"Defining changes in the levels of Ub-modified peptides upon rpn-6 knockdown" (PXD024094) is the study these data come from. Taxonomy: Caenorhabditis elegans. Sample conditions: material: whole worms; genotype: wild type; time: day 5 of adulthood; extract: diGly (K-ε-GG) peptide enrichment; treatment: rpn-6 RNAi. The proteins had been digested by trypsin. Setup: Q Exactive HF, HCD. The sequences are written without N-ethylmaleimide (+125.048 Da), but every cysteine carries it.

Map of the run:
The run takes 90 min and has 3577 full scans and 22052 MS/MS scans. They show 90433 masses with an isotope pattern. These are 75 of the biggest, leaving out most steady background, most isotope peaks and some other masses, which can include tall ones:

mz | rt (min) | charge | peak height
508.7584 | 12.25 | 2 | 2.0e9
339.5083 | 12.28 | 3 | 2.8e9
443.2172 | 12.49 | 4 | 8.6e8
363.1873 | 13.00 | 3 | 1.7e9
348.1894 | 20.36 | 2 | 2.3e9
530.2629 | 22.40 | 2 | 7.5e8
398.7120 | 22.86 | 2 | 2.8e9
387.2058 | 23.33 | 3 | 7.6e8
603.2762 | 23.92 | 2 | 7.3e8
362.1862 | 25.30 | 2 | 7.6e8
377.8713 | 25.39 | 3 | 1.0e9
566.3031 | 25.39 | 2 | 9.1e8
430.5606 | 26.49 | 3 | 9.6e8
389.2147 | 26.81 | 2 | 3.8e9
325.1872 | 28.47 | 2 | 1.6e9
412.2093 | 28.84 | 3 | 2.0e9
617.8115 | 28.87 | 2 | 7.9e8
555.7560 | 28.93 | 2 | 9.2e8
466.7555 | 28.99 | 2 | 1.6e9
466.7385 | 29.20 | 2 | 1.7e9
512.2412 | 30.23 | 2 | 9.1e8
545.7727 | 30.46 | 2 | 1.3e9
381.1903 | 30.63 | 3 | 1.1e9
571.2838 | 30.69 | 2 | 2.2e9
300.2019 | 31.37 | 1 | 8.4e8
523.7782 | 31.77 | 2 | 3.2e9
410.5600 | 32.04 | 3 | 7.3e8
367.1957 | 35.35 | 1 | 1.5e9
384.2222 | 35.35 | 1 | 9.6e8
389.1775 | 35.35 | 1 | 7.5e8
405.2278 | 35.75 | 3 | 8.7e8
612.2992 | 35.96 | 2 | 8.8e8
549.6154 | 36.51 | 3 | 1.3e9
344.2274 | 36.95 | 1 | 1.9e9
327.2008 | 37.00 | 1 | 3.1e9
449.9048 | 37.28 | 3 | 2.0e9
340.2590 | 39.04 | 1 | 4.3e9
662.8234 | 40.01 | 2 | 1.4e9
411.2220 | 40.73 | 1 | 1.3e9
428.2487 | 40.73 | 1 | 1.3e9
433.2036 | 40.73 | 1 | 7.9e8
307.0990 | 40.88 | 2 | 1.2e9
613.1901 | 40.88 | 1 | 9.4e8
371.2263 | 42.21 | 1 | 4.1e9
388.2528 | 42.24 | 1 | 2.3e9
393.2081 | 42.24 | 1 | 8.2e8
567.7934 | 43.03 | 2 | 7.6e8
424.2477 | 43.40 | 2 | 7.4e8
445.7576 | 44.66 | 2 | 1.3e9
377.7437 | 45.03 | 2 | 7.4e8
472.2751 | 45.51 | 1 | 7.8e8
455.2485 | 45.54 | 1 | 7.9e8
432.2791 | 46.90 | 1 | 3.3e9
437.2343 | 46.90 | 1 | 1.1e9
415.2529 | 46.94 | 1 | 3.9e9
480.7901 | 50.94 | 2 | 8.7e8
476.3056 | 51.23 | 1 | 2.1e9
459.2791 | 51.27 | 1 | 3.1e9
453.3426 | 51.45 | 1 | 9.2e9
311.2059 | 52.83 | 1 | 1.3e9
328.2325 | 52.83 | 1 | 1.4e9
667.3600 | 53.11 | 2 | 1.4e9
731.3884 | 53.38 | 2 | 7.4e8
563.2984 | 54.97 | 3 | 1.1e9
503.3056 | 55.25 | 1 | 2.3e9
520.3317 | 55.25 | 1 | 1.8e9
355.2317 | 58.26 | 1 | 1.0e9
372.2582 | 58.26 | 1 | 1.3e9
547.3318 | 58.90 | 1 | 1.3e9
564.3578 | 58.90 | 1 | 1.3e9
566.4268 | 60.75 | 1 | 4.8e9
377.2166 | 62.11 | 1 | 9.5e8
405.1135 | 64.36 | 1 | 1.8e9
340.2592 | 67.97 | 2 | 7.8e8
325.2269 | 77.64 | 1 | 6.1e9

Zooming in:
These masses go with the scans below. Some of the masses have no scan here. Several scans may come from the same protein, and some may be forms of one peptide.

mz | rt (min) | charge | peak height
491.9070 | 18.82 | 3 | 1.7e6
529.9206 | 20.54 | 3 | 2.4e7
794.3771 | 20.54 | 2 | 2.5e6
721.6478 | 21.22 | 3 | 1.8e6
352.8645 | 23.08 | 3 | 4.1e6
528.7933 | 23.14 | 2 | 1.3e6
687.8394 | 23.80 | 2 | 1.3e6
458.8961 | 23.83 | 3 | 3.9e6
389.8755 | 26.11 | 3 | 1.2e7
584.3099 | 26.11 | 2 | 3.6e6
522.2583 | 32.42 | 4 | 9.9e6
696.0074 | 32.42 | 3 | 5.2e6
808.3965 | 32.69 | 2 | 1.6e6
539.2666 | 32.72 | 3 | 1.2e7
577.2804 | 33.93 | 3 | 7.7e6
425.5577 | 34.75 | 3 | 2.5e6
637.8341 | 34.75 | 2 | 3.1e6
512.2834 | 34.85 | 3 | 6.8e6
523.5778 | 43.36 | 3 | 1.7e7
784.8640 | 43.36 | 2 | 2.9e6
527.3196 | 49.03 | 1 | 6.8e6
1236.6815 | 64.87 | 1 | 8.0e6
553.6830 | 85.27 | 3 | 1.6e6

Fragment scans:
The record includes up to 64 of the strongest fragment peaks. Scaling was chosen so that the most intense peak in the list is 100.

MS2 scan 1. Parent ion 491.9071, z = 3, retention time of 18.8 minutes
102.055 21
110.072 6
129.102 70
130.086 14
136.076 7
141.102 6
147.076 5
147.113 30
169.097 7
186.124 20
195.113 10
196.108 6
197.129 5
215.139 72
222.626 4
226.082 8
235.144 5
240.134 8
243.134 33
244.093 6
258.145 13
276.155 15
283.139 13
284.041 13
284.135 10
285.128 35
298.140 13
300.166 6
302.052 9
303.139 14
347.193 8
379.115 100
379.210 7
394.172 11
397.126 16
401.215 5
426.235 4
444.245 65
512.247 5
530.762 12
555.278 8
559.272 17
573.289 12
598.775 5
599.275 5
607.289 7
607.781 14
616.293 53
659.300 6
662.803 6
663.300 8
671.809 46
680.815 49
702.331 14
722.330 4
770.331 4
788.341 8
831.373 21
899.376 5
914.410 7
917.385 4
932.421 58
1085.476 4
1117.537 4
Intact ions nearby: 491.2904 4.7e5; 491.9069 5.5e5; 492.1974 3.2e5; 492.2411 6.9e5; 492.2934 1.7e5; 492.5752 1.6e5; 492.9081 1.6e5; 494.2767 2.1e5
Ions assigned:
| m/z | ion |
|---|---|
| 147.113 | y1+ +K |
| 276.155 | y2+ +E |
| 347.193 | y3+ +A |
| 444.245 | y4+ +P |
| 222.626 | y4++ |
| 573.289 | y5+ +E |
| 702.331 | y6+ +E |
| 831.373 | y7+ +E |
| 932.421 | y8+ +T |
| 530.762 | y9++ +K |
| 1117.537 | y10+ +G |
| 559.272 | y10++ |
| 616.293 | y11++ +N |
| 680.815 | y12++ +E |
| 243.134 | b2+ +IE |
| 129.102 | y1-H2O+ |
| 130.086 | y1-NH3+ |
| 258.145 | y2-H2O+ |
| 426.235 | y4-H2O+ |
| 555.278 | y5-H2O+ |
| 914.410 | y8-H2O+ |
| 607.289 | y11-H2O++ |
| 607.781 | y11-NH3++ |
| 671.809 | y12-H2O++ |
| 215.139 | a2+ |
| 141.102 | int. PA-CO |
| 169.097 | int. PA |
| 186.124 | int. GK |
| 226.082 | int. EN-H2O |
| 244.093 | int. EN |
| 298.140 | int. EPA |
| 300.166 | int. NGK |
| 401.215 | int. NGKT |
| 102.055 | imm E |
Potential peptides: {"IENGKTEEEPAEK": "99%"}

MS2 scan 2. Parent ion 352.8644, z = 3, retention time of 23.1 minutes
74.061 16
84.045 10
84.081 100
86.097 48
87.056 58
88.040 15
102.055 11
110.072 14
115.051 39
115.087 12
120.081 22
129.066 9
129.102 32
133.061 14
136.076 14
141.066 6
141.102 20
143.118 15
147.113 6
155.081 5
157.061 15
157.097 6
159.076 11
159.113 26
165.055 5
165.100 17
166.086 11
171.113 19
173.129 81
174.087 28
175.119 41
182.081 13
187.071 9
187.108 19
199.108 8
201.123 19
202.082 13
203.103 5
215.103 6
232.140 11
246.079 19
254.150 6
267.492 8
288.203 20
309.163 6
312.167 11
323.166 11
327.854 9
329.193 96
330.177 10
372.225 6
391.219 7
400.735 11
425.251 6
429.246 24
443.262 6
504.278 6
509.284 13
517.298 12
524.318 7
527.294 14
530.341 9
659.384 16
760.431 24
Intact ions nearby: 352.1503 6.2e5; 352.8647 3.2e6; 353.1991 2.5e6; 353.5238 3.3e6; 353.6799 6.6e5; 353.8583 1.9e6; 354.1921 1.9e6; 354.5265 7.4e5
Ions assigned:
| m/z | ion |
|---|---|
| 175.119 | y1+ +R |
| 232.140 | y2+ +G |
| 329.193 | y3+ +P |
| 165.100 | y3++ |
| 527.294 | y5+ +PT |
| 201.123 | b2+ +SL |
| 443.262 | b3+ +K[GG] |
| 312.167 | y3-NH3+ |
| 509.284 | y5-H2O+ |
| 425.251 | b3-H2O+ |
| 173.129 | a2+ |
| 74.061 | imm T |
| 86.097 | imm L/I |
Potential peptides: {"SLK[GG]SPTPGR": "99%"}

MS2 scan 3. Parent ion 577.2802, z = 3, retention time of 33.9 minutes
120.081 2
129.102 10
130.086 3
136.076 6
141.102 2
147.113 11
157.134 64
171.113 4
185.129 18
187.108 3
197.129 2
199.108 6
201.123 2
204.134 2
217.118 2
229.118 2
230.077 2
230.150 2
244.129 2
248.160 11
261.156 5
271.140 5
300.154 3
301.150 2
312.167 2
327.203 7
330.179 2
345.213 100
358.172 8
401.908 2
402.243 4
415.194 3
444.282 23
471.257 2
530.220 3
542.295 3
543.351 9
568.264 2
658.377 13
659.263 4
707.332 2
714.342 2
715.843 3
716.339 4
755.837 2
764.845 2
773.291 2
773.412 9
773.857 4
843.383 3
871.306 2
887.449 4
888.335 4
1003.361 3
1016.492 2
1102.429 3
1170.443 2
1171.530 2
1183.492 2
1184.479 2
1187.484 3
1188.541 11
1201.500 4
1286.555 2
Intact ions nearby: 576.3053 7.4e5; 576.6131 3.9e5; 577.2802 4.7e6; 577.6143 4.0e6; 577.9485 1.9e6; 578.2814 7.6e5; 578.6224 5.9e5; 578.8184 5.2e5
Ions assigned:
| m/z | ion |
|---|---|
| 147.113 | y1+ +K |
| 248.160 | y2+ +T |
| 345.213 | y3+ +P |
| 444.282 | y4+ +V |
| 543.351 | y5+ +V |
| 658.377 | y6+ +D |
| 773.412 | y7+ +D |
| 887.449 | y8+ +N |
| 1016.492 | y9+ +E |
| 1188.541 | y11+ +GD |
| 715.843 | y12++ +K[GG] |
| 185.129 | b2+ +AL |
| 300.154 | b3+ +D |
| 542.295 | b4+ +K[GG] |
| 714.342 | b6+ +GD |
| 843.383 | b7+ +E |
| 1187.484 | b10+ +NDD |
| 1286.555 | b11+ +V |
| 129.102 | y1-H2O+ |
| 130.086 | y1-NH3+ |
| 230.150 | y2-H2O+ |
| 327.203 | y3-H2O+ |
| 707.332 | y12-NH3++ |
| 764.845 | y13-NH3++ |
| 157.134 | a2+ |
| 171.113 | int. PT-CO |
| 197.129 | int. VP |
| 199.108 | int. PT |
| 201.123 | int. LD-CO |
| 229.118 | int. LD |
| 230.077 | int. ND |
| 330.179 | int. DK[GG]-CO |
| 358.172 | int. DK[GG] |
| 415.194 | int. DK[GG]G |
| 471.257 | int. LDK[GG] |
| 530.220 | int. DK[GG]GD |
| 716.339 | y12++ isotope |
Potential peptides: {"ALDK[GG]GDENDDVVPTK": "99%"}

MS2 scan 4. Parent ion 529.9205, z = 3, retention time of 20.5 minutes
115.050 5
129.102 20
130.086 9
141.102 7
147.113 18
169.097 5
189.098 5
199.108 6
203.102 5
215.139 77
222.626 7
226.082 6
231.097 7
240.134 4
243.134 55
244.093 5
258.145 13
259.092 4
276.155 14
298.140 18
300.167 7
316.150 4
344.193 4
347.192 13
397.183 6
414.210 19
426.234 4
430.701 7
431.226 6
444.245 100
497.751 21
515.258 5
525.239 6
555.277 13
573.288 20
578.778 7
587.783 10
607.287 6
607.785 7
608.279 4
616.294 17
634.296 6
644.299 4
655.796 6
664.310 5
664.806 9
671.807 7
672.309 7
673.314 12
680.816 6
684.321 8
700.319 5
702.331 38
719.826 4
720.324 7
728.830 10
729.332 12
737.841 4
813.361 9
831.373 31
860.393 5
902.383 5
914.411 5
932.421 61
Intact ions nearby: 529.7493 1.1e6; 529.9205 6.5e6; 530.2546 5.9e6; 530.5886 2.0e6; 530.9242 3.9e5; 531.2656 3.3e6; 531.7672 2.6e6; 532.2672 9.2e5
Against scan 1, this peptide measures about 114.04 Da heavier. Shared peaks include that scan's y2+, y3+, y4+, y4++, y5+, y6+, y7+ and y8+. Moved by the same mass, divided by the ion's charge: scan 1's y9++ to 587.783, y10++ to 616.294, y11++ to 673.314, y12++ to 737.841.
Ions assigned:
| m/z | ion |
|---|---|
| 147.113 | y1+ +K |
| 276.155 | y2+ +E |
| 347.192 | y3+ +A |
| 444.245 | y4+ +P |
| 222.626 | y4++ |
| 573.288 | y5+ +E |
| 702.331 | y6+ +E |
| 831.373 | y7+ +E |
| 932.421 | y8+ +T |
| 587.783 | y9++ +K[GG] |
| 616.294 | y10++ +G |
| 673.314 | y11++ +N |
| 737.841 | y12++ +E |
| 243.134 | b2+ +IE |
| 129.102 | y1-H2O+ |
| 130.086 | y1-NH3+ |
| 258.145 | y2-H2O+ |
| 426.234 | y4-H2O+ |
| 555.277 | y5-H2O+ |
| 684.321 | y6-H2O+ |
| 813.361 | y7-H2O+ |
| 914.411 | y8-H2O+ |
| 578.778 | y9-H2O++ |
| 607.287 | y10-H2O++ |
| 607.785 | y10-NH3++ |
| 664.310 | y11-H2O++ |
| 664.806 | y11-NH3++ |
| 728.830 | y12-H2O++ |
| 215.139 | a2+ |
| 141.102 | int. PA-CO |
| 169.097 | int. PA |
| 203.102 | int. TE-CO |
| 226.082 | int. EN-H2O |
| 231.097 | int. TE |
| 244.093 | int. EN |
| 259.092 | int. EE |
| 298.140 | int. EPA |
| 300.167 | int. GK[GG] |
| 344.193 | int. K[GG]T |
| 414.210 | int. NGK[GG] |
| 515.258 | int. NGK[GG]T |
| 729.332 | y12-H2O++ isotope |
Potential peptides: {"IENGK[GG]TEEEPAEK": "99%"}

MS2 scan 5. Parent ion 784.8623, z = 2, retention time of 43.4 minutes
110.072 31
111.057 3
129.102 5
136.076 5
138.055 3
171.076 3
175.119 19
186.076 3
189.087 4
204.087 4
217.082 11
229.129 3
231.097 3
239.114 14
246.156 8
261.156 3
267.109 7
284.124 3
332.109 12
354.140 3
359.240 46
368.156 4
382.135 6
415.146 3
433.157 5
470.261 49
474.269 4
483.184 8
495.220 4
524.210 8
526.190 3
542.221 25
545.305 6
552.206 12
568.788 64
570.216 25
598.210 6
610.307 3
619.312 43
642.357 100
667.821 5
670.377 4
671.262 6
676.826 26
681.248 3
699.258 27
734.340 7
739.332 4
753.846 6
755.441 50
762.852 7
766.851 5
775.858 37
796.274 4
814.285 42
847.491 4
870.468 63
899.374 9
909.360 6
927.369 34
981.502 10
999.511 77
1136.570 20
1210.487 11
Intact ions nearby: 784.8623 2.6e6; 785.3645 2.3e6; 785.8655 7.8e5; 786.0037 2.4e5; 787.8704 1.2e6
Ions assigned:
| m/z | ion |
|---|---|
| 175.119 | y1+ +R |
| 246.156 | y2+ +A |
| 359.240 | y3+ +I |
| 474.269 | y4+ +D |
| 545.305 | y5+ +A |
| 642.357 | y6+ +P |
| 755.441 | y7+ +L |
| 870.468 | y8+ +D |
| 999.511 | y9+ +E |
| 1136.570 | y10+ +H |
| 568.788 | y10++ |
| 619.312 | y11++ +T |
| 676.826 | y12++ +D |
| 734.340 | y13++ +D |
| 217.082 | b2+ +TD |
| 332.109 | b3+ +D |
| 433.157 | b4+ +T |
| 570.216 | b5+ +H |
| 699.258 | b6+ +E |
| 814.285 | b7+ +D |
| 927.369 | b8+ +L |
| 1210.487 | b11+ +PAD |
| 229.129 | y2-NH3+ |
| 981.502 | y9-H2O+ |
| 610.307 | y11-H2O++ |
| 667.821 | y12-H2O++ |
| 415.146 | b4-H2O+ |
| 552.206 | b5-H2O+ |
| 681.248 | b6-H2O+ |
| 796.274 | b7-H2O+ |
| 909.360 | b8-H2O+ |
| 189.087 | a2+ |
| 542.221 | a5+ |
| 671.262 | a6+ |
| 899.374 | a8+ |
| 775.858 | precursor-H2O++ |
| 239.114 | int. TH |
| 267.109 | int. HE |
| 284.124 | int. PAD |
| 354.140 | int. DTH |
| 368.156 | int. THE |
| 382.135 | int. HED |
| 483.184 | int. DTHE |
| 495.220 | int. HEDL |
| 110.072 | imm H |
Potential peptides: {"TDDTHEDLPADIAR": "99%"}

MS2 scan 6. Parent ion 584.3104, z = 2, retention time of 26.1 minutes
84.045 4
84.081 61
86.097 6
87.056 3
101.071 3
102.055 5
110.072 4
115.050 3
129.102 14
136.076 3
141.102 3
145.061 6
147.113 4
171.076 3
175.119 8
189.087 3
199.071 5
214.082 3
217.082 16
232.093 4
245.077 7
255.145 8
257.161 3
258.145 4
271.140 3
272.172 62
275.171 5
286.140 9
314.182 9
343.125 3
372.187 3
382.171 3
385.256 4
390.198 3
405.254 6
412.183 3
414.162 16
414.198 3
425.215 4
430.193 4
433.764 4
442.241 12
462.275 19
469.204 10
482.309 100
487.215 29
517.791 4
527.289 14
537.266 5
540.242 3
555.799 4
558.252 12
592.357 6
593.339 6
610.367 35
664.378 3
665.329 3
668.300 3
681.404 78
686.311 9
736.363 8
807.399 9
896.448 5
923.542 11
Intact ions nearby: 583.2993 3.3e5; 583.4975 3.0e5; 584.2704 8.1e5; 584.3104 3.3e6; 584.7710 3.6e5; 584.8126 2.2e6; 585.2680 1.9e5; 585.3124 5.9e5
Ions assigned:
| m/z | ion |
|---|---|
| 175.119 | y1+ +R |
| 272.172 | y2+ +P |
| 385.256 | y3+ +I |
| 482.309 | y4+ +P |
| 610.367 | y5+ +Q |
| 681.404 | y6+ +A |
| 923.542 | y7+ +K[GG] |
| 462.275 | y7++ |
| 245.077 | b2+ +DE |
| 487.215 | b3+ +K[GG] |
| 558.252 | b4+ +A |
| 686.311 | b5+ +Q |
| 896.448 | b7+ +PI |
| 255.145 | y2-NH3+ |
| 593.339 | y5-NH3+ |
| 664.378 | y6-NH3+ |
| 517.791 | y8-H2O++ |
| 469.204 | b3-H2O+ |
| 540.242 | b4-H2O+ |
| 668.300 | b5-H2O+ |
| 217.082 | a2+ |
| 314.182 | int. K[GG]A |
| 372.187 | int. EK[GG] |
| 442.241 | int. K[GG]AQ |
| 84.045 | imm E-H2O |
| 86.097 | imm L/I |
| 101.071 | imm Q |
| 102.055 | imm E |
Potential peptides: {"DEK[GG]AQPIPR": "99%"}

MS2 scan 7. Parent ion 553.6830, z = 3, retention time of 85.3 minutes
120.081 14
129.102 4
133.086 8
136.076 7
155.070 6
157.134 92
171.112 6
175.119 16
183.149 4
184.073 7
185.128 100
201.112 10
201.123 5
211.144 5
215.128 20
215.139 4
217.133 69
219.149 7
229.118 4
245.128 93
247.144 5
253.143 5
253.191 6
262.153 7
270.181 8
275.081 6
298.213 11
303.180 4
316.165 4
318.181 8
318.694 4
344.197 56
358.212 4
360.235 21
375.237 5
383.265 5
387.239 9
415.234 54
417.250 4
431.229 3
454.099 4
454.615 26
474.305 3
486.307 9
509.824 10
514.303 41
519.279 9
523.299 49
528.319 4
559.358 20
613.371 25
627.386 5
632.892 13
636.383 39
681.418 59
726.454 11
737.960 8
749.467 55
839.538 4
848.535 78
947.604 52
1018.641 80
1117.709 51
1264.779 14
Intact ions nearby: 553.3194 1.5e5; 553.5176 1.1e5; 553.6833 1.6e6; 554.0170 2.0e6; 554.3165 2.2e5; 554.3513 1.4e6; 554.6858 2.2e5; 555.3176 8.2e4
Ions assigned:
| m/z | ion |
|---|---|
| 175.119 | y1+ +R |
| 360.235 | y3+ +GK |
| 523.299 | y4+ +Y |
| 262.153 | y4++ |
| 636.383 | y5+ +I |
| 318.694 | y5++ |
| 749.467 | y6+ +L |
| 375.237 | y6++ |
| 848.535 | y7+ +V |
| 947.604 | y8+ +V |
| 474.305 | y8++ |
| 1018.641 | y9+ +A |
| 509.824 | y9++ |
| 1117.709 | y10+ +V |
| 559.358 | y10++ |
| 1264.779 | y11+ +F |
| 632.892 | y11++ |
| 681.418 | y12++ +P |
| 454.615 | y12+++ |
| 737.960 | y13++ +I |
| 185.128 | b2+ +AL |
| 298.213 | b3+ +I |
| 157.134 | a2+ |
| 171.112 | int. VA |
| 183.149 | int. IP-CO |
| 211.144 | int. IP |
| 217.133 | int. PF-CO |
| 219.149 | int. FV-CO |
| 245.128 | int. PF |
| 247.144 | int. FV |
| 270.181 | int. VAV |
| 318.181 | int. FVA |
| 344.197 | int. PFV |
| 358.212 | int. IPF |
| 383.265 | int. AVVL |
| 415.234 | int. PFVA |
| 417.250 | int. FVAV |
| 514.303 | int. PFVAV |
| 613.371 | int. PFVAVV |
| 120.081 | imm F |
| 136.076 | imm Y |
Potential peptides: {"ALIPFVAVVLIYGKR": "99%"}

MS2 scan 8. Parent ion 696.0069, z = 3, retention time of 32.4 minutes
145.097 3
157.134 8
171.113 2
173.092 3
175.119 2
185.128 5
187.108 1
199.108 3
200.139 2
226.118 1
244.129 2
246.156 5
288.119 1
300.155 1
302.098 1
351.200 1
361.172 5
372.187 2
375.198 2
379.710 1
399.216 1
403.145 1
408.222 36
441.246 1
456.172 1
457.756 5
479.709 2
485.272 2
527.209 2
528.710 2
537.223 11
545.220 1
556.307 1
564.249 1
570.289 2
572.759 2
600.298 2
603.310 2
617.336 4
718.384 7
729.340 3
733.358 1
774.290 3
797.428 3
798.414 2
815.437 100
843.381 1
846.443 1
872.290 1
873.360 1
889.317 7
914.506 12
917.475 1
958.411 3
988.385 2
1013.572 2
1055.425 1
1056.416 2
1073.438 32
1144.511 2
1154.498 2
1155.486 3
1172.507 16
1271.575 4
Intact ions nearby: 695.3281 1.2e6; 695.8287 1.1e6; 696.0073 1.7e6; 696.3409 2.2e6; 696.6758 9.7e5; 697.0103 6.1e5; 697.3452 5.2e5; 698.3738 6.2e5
Ions assigned:
| m/z | ion |
|---|---|
| 175.119 | y1+ +R |
| 246.156 | y2+ +A |
| 375.198 | y3+ +E |
| 617.336 | y4+ +K[GG] |
| 718.384 | y5+ +T |
| 815.437 | y6+ +P |
| 408.222 | y6++ |
| 914.506 | y7+ +V |
| 457.756 | y7++ |
| 1013.572 | y8+ +V |
| 185.128 | b2+ +AL |
| 300.155 | b3+ +D |
| 485.272 | b5+ +KG |
| 600.298 | b6+ +D |
| 729.340 | b7+ +E |
| 843.381 | b8+ +N |
| 958.411 | b9+ +D |
| 479.709 | b9++ |
| 1073.438 | b10+ +D |
| 537.223 | b10++ |
| 1172.507 | b11+ +V |
| 1271.575 | b12+ +V |
| 797.428 | y6-H2O+ |
| 798.414 | y6-NH3+ |
| 399.216 | y6-H2O++ |
| 1055.425 | b10-H2O+ |
| 1056.416 | b10-NH3+ |
| 528.710 | b10-NH3++ |
| 1154.498 | b11-H2O+ |
| 1155.486 | b11-NH3+ |
| 157.134 | a2+ |
| 1144.511 | a11+ |
| 171.113 | int. PT-CO |
| 199.108 | int. PT |
| 244.129 | int. DK |
| 302.098 | int. GDE |
| 372.187 | int. K[GG]E |
| 441.246 | int. PTK[GG] |
| 570.289 | int. PTK[GG]E |
Potential peptides: {"ALDKGDENDDVVPTK[GG]EAR": "99%"}

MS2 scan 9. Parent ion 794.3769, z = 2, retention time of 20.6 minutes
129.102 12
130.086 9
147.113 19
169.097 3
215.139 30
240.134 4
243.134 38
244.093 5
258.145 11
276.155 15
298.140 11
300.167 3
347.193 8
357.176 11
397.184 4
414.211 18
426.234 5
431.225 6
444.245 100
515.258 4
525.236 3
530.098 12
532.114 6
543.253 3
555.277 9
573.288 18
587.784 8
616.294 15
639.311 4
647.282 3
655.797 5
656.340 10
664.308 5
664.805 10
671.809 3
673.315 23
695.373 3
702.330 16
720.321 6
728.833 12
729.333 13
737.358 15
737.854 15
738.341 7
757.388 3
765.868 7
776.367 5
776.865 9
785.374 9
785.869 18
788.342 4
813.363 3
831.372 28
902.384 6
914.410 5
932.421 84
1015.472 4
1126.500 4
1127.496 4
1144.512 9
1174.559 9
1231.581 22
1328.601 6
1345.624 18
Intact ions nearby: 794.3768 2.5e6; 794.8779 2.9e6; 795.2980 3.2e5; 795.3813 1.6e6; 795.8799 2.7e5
Same neutral mass as scan 4, at another charge and at about the same time. Shared peaks include scan 4's y4+, y5+, y6+, y7+, y8+, y9++, y10++ and y11++.
Ions assigned:
| m/z | ion |
|---|---|
| 147.113 | y1+ +K |
| 276.155 | y2+ +E |
| 347.193 | y3+ +A |
| 444.245 | y4+ +P |
| 573.288 | y5+ +E |
| 702.330 | y6+ +E |
| 831.372 | y7+ +E |
| 932.421 | y8+ +T |
| 1174.559 | y9+ +K[GG] |
| 587.784 | y9++ |
| 1231.581 | y10+ +G |
| 616.294 | y10++ |
| 1345.624 | y11+ +N |
| 673.315 | y11++ |
| 243.134 | b2+ +IE |
| 357.176 | b3+ +N |
| 656.340 | b5+ +GK[GG] |
| 757.388 | b6+ +T |
| 1015.472 | b8+ +EE |
| 1144.512 | b9+ +E |
| 129.102 | y1-H2O+ |
| 130.086 | y1-NH3+ |
| 258.145 | y2-H2O+ |
| 426.234 | y4-H2O+ |
| 555.277 | y5-H2O+ |
| 813.363 | y7-H2O+ |
| 914.410 | y8-H2O+ |
| 1328.601 | y11-NH3+ |
| 664.308 | y11-H2O++ |
| 664.805 | y11-NH3++ |
| 728.833 | y12-H2O++ |
| 639.311 | b5-NH3+ |
| 1126.500 | b9-H2O+ |
| 215.139 | a2+ |
| 785.374 | precursor-H2O++ |
| 785.869 | precursor-NH3++ |
| 169.097 | int. PA |
| 244.093 | int. EN |
| 298.140 | int. EPA |
| 300.167 | int. GK[GG] |
| 414.211 | int. NGK[GG] |
| 515.258 | int. NGK[GG]T |
| 543.253 | int. ENGK[GG] |
| 729.333 | y12-H2O++ isotope |
| 1127.496 | b9-H2O+ isotope |
Potential peptides: {"IENGK[GG]TEEEPAEK": "99%"}

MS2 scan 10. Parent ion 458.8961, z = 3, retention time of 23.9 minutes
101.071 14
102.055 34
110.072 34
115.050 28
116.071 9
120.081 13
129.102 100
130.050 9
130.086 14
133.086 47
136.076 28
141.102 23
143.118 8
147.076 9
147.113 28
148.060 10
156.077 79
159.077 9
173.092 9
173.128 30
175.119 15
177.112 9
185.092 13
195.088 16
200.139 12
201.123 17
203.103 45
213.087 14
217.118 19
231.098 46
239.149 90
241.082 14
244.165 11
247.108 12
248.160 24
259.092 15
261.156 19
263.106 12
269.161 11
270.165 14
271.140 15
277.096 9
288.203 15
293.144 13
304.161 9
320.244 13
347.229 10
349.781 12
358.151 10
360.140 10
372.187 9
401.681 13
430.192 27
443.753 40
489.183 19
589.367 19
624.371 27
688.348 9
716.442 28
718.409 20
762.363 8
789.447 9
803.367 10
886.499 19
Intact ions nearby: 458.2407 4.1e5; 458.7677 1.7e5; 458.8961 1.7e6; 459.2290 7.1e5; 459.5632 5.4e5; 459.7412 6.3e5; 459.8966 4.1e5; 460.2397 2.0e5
Ions assigned:
| m/z | ion |
|---|---|
| 147.113 | y1+ +K |
| 248.160 | y2+ +T |
| 347.229 | y3+ +V |
| 589.367 | y4+ +K[GG] |
| 718.409 | y5+ +E |
| 789.447 | y6+ +A |
| 886.499 | y7+ +P |
| 443.753 | y7++ |
| 231.098 | b2+ +TE |
| 360.140 | b3+ +E |
| 489.183 | b4+ +E |
| 129.102 | y1-H2O+ |
| 130.086 | y1-NH3+ |
| 116.071 | y2-NH3++ |
| 213.087 | b2-H2O+ |
| 203.103 | a2+ |
| 102.055 | imm E |
Potential peptides: {"TEEEPAEK[GG]VTK": "99%"}

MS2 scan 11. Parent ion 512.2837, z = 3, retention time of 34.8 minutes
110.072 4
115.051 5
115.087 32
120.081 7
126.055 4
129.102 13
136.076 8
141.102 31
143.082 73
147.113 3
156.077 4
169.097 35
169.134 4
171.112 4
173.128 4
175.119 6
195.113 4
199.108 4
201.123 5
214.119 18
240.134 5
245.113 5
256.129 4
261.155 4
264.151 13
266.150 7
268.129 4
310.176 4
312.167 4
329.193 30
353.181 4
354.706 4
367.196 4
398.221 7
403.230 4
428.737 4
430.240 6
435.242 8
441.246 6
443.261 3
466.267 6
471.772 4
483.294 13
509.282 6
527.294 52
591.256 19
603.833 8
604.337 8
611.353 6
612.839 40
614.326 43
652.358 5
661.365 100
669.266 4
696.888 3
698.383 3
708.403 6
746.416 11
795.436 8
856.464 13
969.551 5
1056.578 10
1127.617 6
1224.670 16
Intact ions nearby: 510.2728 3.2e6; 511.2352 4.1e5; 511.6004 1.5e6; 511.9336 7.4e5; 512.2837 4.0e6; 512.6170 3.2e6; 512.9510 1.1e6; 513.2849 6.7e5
Compared with scan 2, this peptide measures about 478.26 Da heavier. Recurring here: that scan's y1+, y3+ and y5+.
Ions assigned:
| m/z | ion |
|---|---|
| 175.119 | y1+ +R |
| 329.193 | y3+ +PG |
| 430.240 | y4+ +T |
| 527.294 | y5+ +P |
| 264.151 | y5++ |
| 614.326 | y6+ +S |
| 856.464 | y7+ +K[GG] |
| 428.737 | y7++ |
| 969.551 | y8+ +L |
| 1056.578 | y9+ +S |
| 1127.617 | y10+ +A |
| 1224.670 | y11+ +P |
| 612.839 | y11++ |
| 661.365 | y12++ +P |
| 441.246 | y12+++ |
| 696.888 | y13++ +A |
| 143.082 | b2+ +AA |
| 214.119 | b3+ +A |
| 603.833 | b12++ |
| 652.358 | b13++ +P |
| 312.167 | y3-NH3+ |
| 509.282 | y5-H2O+ |
| 115.087 | a2+ |
| 141.102 | int. AP-CO |
| 169.097 | int. AP |
| 171.112 | int. PT-CO |
| 173.128 | int. SL-CO |
| 195.113 | int. PP |
| 199.108 | int. PT |
| 201.123 | int. SL |
| 240.134 | int. AAP |
| 256.129 | int. PAS |
| 266.150 | int. APP |
| 353.181 | int. PPAS |
| 443.261 | int. SLK[GG] |
| 466.267 | int. PPASL |
| 611.353 | int. PASLK[GG] |
| 698.383 | int. PASLK[GG]S |
| 708.403 | int. PPASLK[GG] |
| 604.337 | b12++ isotope |
Potential peptides: {"AAAPPASLK[GG]SPTPGR": "99%"}

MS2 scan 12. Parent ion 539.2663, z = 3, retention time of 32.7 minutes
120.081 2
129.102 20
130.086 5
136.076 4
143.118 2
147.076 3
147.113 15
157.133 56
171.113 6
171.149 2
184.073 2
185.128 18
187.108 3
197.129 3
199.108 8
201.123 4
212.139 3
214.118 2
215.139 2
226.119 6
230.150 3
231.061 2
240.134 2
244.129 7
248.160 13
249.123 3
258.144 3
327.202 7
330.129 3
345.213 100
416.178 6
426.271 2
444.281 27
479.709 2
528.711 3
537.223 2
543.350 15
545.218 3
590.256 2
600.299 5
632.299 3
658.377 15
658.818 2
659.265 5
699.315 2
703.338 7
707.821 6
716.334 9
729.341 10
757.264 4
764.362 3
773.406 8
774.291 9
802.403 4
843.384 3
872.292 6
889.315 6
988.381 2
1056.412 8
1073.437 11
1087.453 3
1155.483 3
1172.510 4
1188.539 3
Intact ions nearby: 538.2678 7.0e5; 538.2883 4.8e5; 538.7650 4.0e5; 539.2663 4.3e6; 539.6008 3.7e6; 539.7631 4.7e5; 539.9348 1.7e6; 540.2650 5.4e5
Relative to scan 3, this peptide measures about 114.04 Da lighter. The peaks in common include scan 3's y1+, y2+, y3+, y4+, y5+, y6+, y7+ and y11+. Shifted by that mass, divided by the ion's charge: scan 3's b6+ to 600.299, b7+ to 729.341, b10+ to 1073.437, b11+ to 1172.510, y12++ to 658.818.
Ions assigned:
| m/z | ion |
|---|---|
| 147.113 | y1+ +K |
| 248.160 | y2+ +T |
| 345.213 | y3+ +P |
| 444.281 | y4+ +V |
| 543.350 | y5+ +V |
| 658.377 | y6+ +D |
| 773.406 | y7+ +D |
| 1188.539 | y11+ |
| 658.818 | y12++ +K |
| 716.334 | y13++ +D |
| 185.128 | b2+ +AL |
| 600.299 | b6+ |
| 729.341 | b7+ +E |
| 843.384 | b8+ +N |
| 479.709 | b9++ +D |
| 1073.437 | b10+ +D |
| 537.223 | b10++ |
| 1172.510 | b11+ +V |
| 129.102 | y1-H2O+ |
| 130.086 | y1-NH3+ |
| 230.150 | y2-H2O+ |
| 327.202 | y3-H2O+ |
| 426.271 | y4-H2O+ |
| 707.821 | y13-NH3++ |
| 764.362 | y14-NH3++ |
| 1056.412 | b10-NH3+ |
| 528.711 | b10-NH3++ |
| 1155.483 | b11-NH3+ |
| 157.133 | a2+ |
| 171.113 | int. PT-CO |
| 197.129 | int. VP |
| 199.108 | int. PT |
| 231.061 | int. DD |
| 244.129 | int. DK |
| 330.129 | int. DDV |
| 416.178 | int. DKGD |
Potential peptides: {"ALDKGDENDDVVPTK": "99%"}

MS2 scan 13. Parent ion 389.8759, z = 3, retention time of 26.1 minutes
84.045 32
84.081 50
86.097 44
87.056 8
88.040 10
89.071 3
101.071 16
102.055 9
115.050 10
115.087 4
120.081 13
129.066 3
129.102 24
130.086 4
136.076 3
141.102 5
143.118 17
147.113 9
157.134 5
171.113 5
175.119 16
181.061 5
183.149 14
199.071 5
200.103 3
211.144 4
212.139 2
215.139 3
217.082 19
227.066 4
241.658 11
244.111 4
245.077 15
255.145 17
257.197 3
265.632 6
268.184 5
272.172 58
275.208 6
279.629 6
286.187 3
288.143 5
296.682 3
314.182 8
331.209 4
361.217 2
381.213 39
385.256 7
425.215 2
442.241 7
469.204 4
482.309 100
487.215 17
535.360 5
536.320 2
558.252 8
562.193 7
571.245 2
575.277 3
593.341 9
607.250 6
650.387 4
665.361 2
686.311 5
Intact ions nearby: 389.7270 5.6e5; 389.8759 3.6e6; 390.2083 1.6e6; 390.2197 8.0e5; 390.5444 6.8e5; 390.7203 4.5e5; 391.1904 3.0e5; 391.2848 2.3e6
The same neutral mass as scan 6, in a different charge state and at about the same time. The peaks in common include scan 6's b2+, b3+, b4+, b5+, y1+, y2+, y3+ and y4+.
Ions assigned:
| m/z | ion |
|---|---|
| 175.119 | y1+ +R |
| 272.172 | y2+ +P |
| 385.256 | y3+ +I |
| 482.309 | y4+ +P |
| 241.658 | y4++ |
| 245.077 | b2+ +DE |
| 487.215 | b3+ +K[GG] |
| 244.111 | b3++ |
| 558.252 | b4+ +A |
| 279.629 | b4++ |
| 686.311 | b5+ +Q |
| 255.145 | y2-NH3+ |
| 593.341 | y5-NH3+ |
| 227.066 | b2-H2O+ |
| 469.204 | b3-H2O+ |
| 88.040 | a1+ |
| 217.082 | a2+ |
| 183.149 | int. PI-CO |
| 200.103 | int. AQ |
| 211.144 | int. PI |
| 286.187 | int. K[GG]A-CO |
| 314.182 | int. K[GG]A |
| 442.241 | int. K[GG]AQ |
| 84.045 | imm E-H2O |
| 86.097 | imm L/I |
| 101.071 | imm Q |
| 102.055 | imm E |
Potential peptides: {"DEK[GG]AQPIPR": "99%"}

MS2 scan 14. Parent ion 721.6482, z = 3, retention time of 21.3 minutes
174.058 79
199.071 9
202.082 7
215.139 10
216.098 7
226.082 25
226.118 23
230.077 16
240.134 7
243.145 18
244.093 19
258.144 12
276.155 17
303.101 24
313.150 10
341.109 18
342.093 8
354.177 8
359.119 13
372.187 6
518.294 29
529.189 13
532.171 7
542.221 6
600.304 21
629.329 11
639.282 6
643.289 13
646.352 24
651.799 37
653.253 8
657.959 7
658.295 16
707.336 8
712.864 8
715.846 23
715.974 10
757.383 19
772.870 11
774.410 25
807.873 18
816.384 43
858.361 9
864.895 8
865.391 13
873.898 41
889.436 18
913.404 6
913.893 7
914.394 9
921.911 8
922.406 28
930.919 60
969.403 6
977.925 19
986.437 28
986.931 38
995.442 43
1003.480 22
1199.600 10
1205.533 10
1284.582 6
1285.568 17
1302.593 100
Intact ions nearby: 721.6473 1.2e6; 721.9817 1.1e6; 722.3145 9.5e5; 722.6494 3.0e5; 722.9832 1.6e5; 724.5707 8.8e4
Ions assigned:
| m/z | ion |
|---|---|
| 276.155 | y2+ +EK |
| 518.294 | y3+ +K[GG] |
| 646.352 | y4+ +Q |
| 774.410 | y5+ +Q |
| 889.436 | y6+ +D |
| 1003.480 | y7+ +N |
| 1205.533 | y9+ +SD |
| 1302.593 | y10+ +P |
| 651.799 | y10++ |
| 715.846 | y11++ +K |
| 772.870 | y12++ +N |
| 816.384 | y13++ +S |
| 873.898 | y14++ +D |
| 930.919 | y15++ +N |
| 995.442 | y16++ +E |
| 174.058 | b1+ +[Acetyl]-M |
| 303.101 | b2+ +E |
| 532.171 | b4+ +ND |
| 258.144 | y2-H2O+ |
| 629.329 | y4-NH3+ |
| 757.383 | y5-NH3+ |
| 1284.582 | y10-H2O+ |
| 1285.568 | y10-NH3+ |
| 643.289 | y10-NH3++ |
| 707.336 | y11-NH3++ |
| 807.873 | y13-NH3++ |
| 864.895 | y14-H2O++ |
| 865.391 | y14-NH3++ |
| 921.911 | y15-H2O++ |
| 922.406 | y15-NH3++ |
| 986.931 | y16-NH3++ |
| 715.974 | precursor-NH3+++ |
| 202.082 | int. SN |
| 216.098 | int. EN-CO |
| 226.082 | int. EN-H2O |
| 230.077 | int. ND |
| 243.145 | int. NK |
| 244.093 | int. EN |
| 341.109 | int. END-H2O |
| 354.177 | int. K[GG]E-H2O |
| 359.119 | int. END |
| 372.187 | int. K[GG]E |
| 529.189 | int. PSDND |
Potential peptides: {"[Acetyl]-MENDSNKPSDNDQQK[GG]EK": "95%"}

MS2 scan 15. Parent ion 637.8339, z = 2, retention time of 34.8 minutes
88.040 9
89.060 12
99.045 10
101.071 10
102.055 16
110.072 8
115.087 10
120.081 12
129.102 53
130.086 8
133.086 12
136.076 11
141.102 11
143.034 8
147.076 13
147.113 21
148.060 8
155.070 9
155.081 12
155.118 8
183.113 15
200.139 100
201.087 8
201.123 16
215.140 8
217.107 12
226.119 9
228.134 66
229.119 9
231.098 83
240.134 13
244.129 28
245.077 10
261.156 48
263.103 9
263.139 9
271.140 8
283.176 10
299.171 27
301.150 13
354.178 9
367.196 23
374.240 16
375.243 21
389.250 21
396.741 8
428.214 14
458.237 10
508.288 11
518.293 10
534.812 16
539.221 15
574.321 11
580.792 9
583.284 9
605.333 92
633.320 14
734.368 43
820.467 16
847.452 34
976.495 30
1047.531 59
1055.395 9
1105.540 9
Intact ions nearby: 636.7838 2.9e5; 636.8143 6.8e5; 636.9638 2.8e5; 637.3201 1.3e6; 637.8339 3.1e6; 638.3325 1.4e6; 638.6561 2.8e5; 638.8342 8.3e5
Ions assigned:
| m/z | ion |
|---|---|
| 147.113 | y1+ +K |
| 389.250 | y2+ +K[GG] |
| 518.293 | y3+ +E |
| 633.320 | y4+ +D |
| 734.368 | y5+ +T |
| 847.452 | y6+ +I |
| 976.495 | y7+ +E |
| 1047.531 | y8+ +A |
| 228.134 | b2+ +NL |
| 299.171 | b3+ +A |
| 428.214 | b4+ +E |
| 129.102 | y1-H2O+ |
| 130.086 | y1-NH3+ |
| 200.139 | a2+ |
| 88.040 | imm D |
| 102.055 | imm E |
Potential peptides: {"NLAEITDEK[GG]K": "99%"}

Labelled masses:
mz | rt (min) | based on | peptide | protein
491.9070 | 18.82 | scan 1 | IENGKTEEEPAEK | Prothymosin alpha (Q22719)
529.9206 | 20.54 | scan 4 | IENGK[GG]TEEEPAEK | Prothymosin alpha (Q22719)
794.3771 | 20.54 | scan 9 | IENGK[GG]TEEEPAEK | Prothymosin alpha (Q22719)
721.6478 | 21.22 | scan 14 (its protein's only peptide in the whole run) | [Acetyl]-MENDSNKPSDNDQQK[GG]EK | vamp-8 (rests on one peptide)
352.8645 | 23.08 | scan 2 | SLK[GG]SPTPGR | clik-1
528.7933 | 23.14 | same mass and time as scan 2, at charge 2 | SLK[GG]SPTPGR | clik-1
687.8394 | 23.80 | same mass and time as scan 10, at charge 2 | TEEEPAEK[GG]VTK | Prothymosin alpha (Q22719)
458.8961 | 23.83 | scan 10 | TEEEPAEK[GG]VTK | Prothymosin alpha (Q22719)
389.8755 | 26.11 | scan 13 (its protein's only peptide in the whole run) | DEK[GG]AQPIPR | snf-1 (rests on one peptide)
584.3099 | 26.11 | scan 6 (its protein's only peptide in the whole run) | DEK[GG]AQPIPR | snf-1 (rests on one peptide)
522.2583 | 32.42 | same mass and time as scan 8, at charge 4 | ALDKGDENDDVVPTK[GG]EAR | Prothymosin alpha (Q22719)
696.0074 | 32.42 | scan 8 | ALDKGDENDDVVPTK[GG]EAR | Prothymosin alpha (Q22719)
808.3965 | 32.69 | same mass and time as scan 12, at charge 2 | ALDKGDENDDVVPTK | Prothymosin alpha (Q22719)
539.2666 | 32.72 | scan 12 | ALDKGDENDDVVPTK | Prothymosin alpha (Q22719)
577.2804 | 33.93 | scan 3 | ALDK[GG]GDENDDVVPTK | Prothymosin alpha (Q22719)
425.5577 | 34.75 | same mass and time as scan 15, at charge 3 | NLAEITDEK[GG]K | clik-1
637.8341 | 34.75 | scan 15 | NLAEITDEK[GG]K | clik-1
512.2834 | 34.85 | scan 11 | AAAPPASLK[GG]SPTPGR | clik-1
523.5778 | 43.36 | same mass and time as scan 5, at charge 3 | TDDTHEDLPADIAR | clik-1
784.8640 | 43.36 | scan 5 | TDDTHEDLPADIAR | clik-1
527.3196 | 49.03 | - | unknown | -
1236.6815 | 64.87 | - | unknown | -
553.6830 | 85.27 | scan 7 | ALIPFVAVVLIYGKR | cyc-1

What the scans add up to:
- Scans 1, 3, 4, 8, 9, 10 and 12: 4 peptides of Prothymosin alpha (CELE_T24B8.3, Q22719). These scans cover residues 13-46 of its 105 residues.
- Scans 2, 5, 11 and 15: 4 peptides of Calponin-like protein OV9M (clik-1, Q23050). These scans cover residues 48-62, 135-144 and 354-367 of its 406 residues.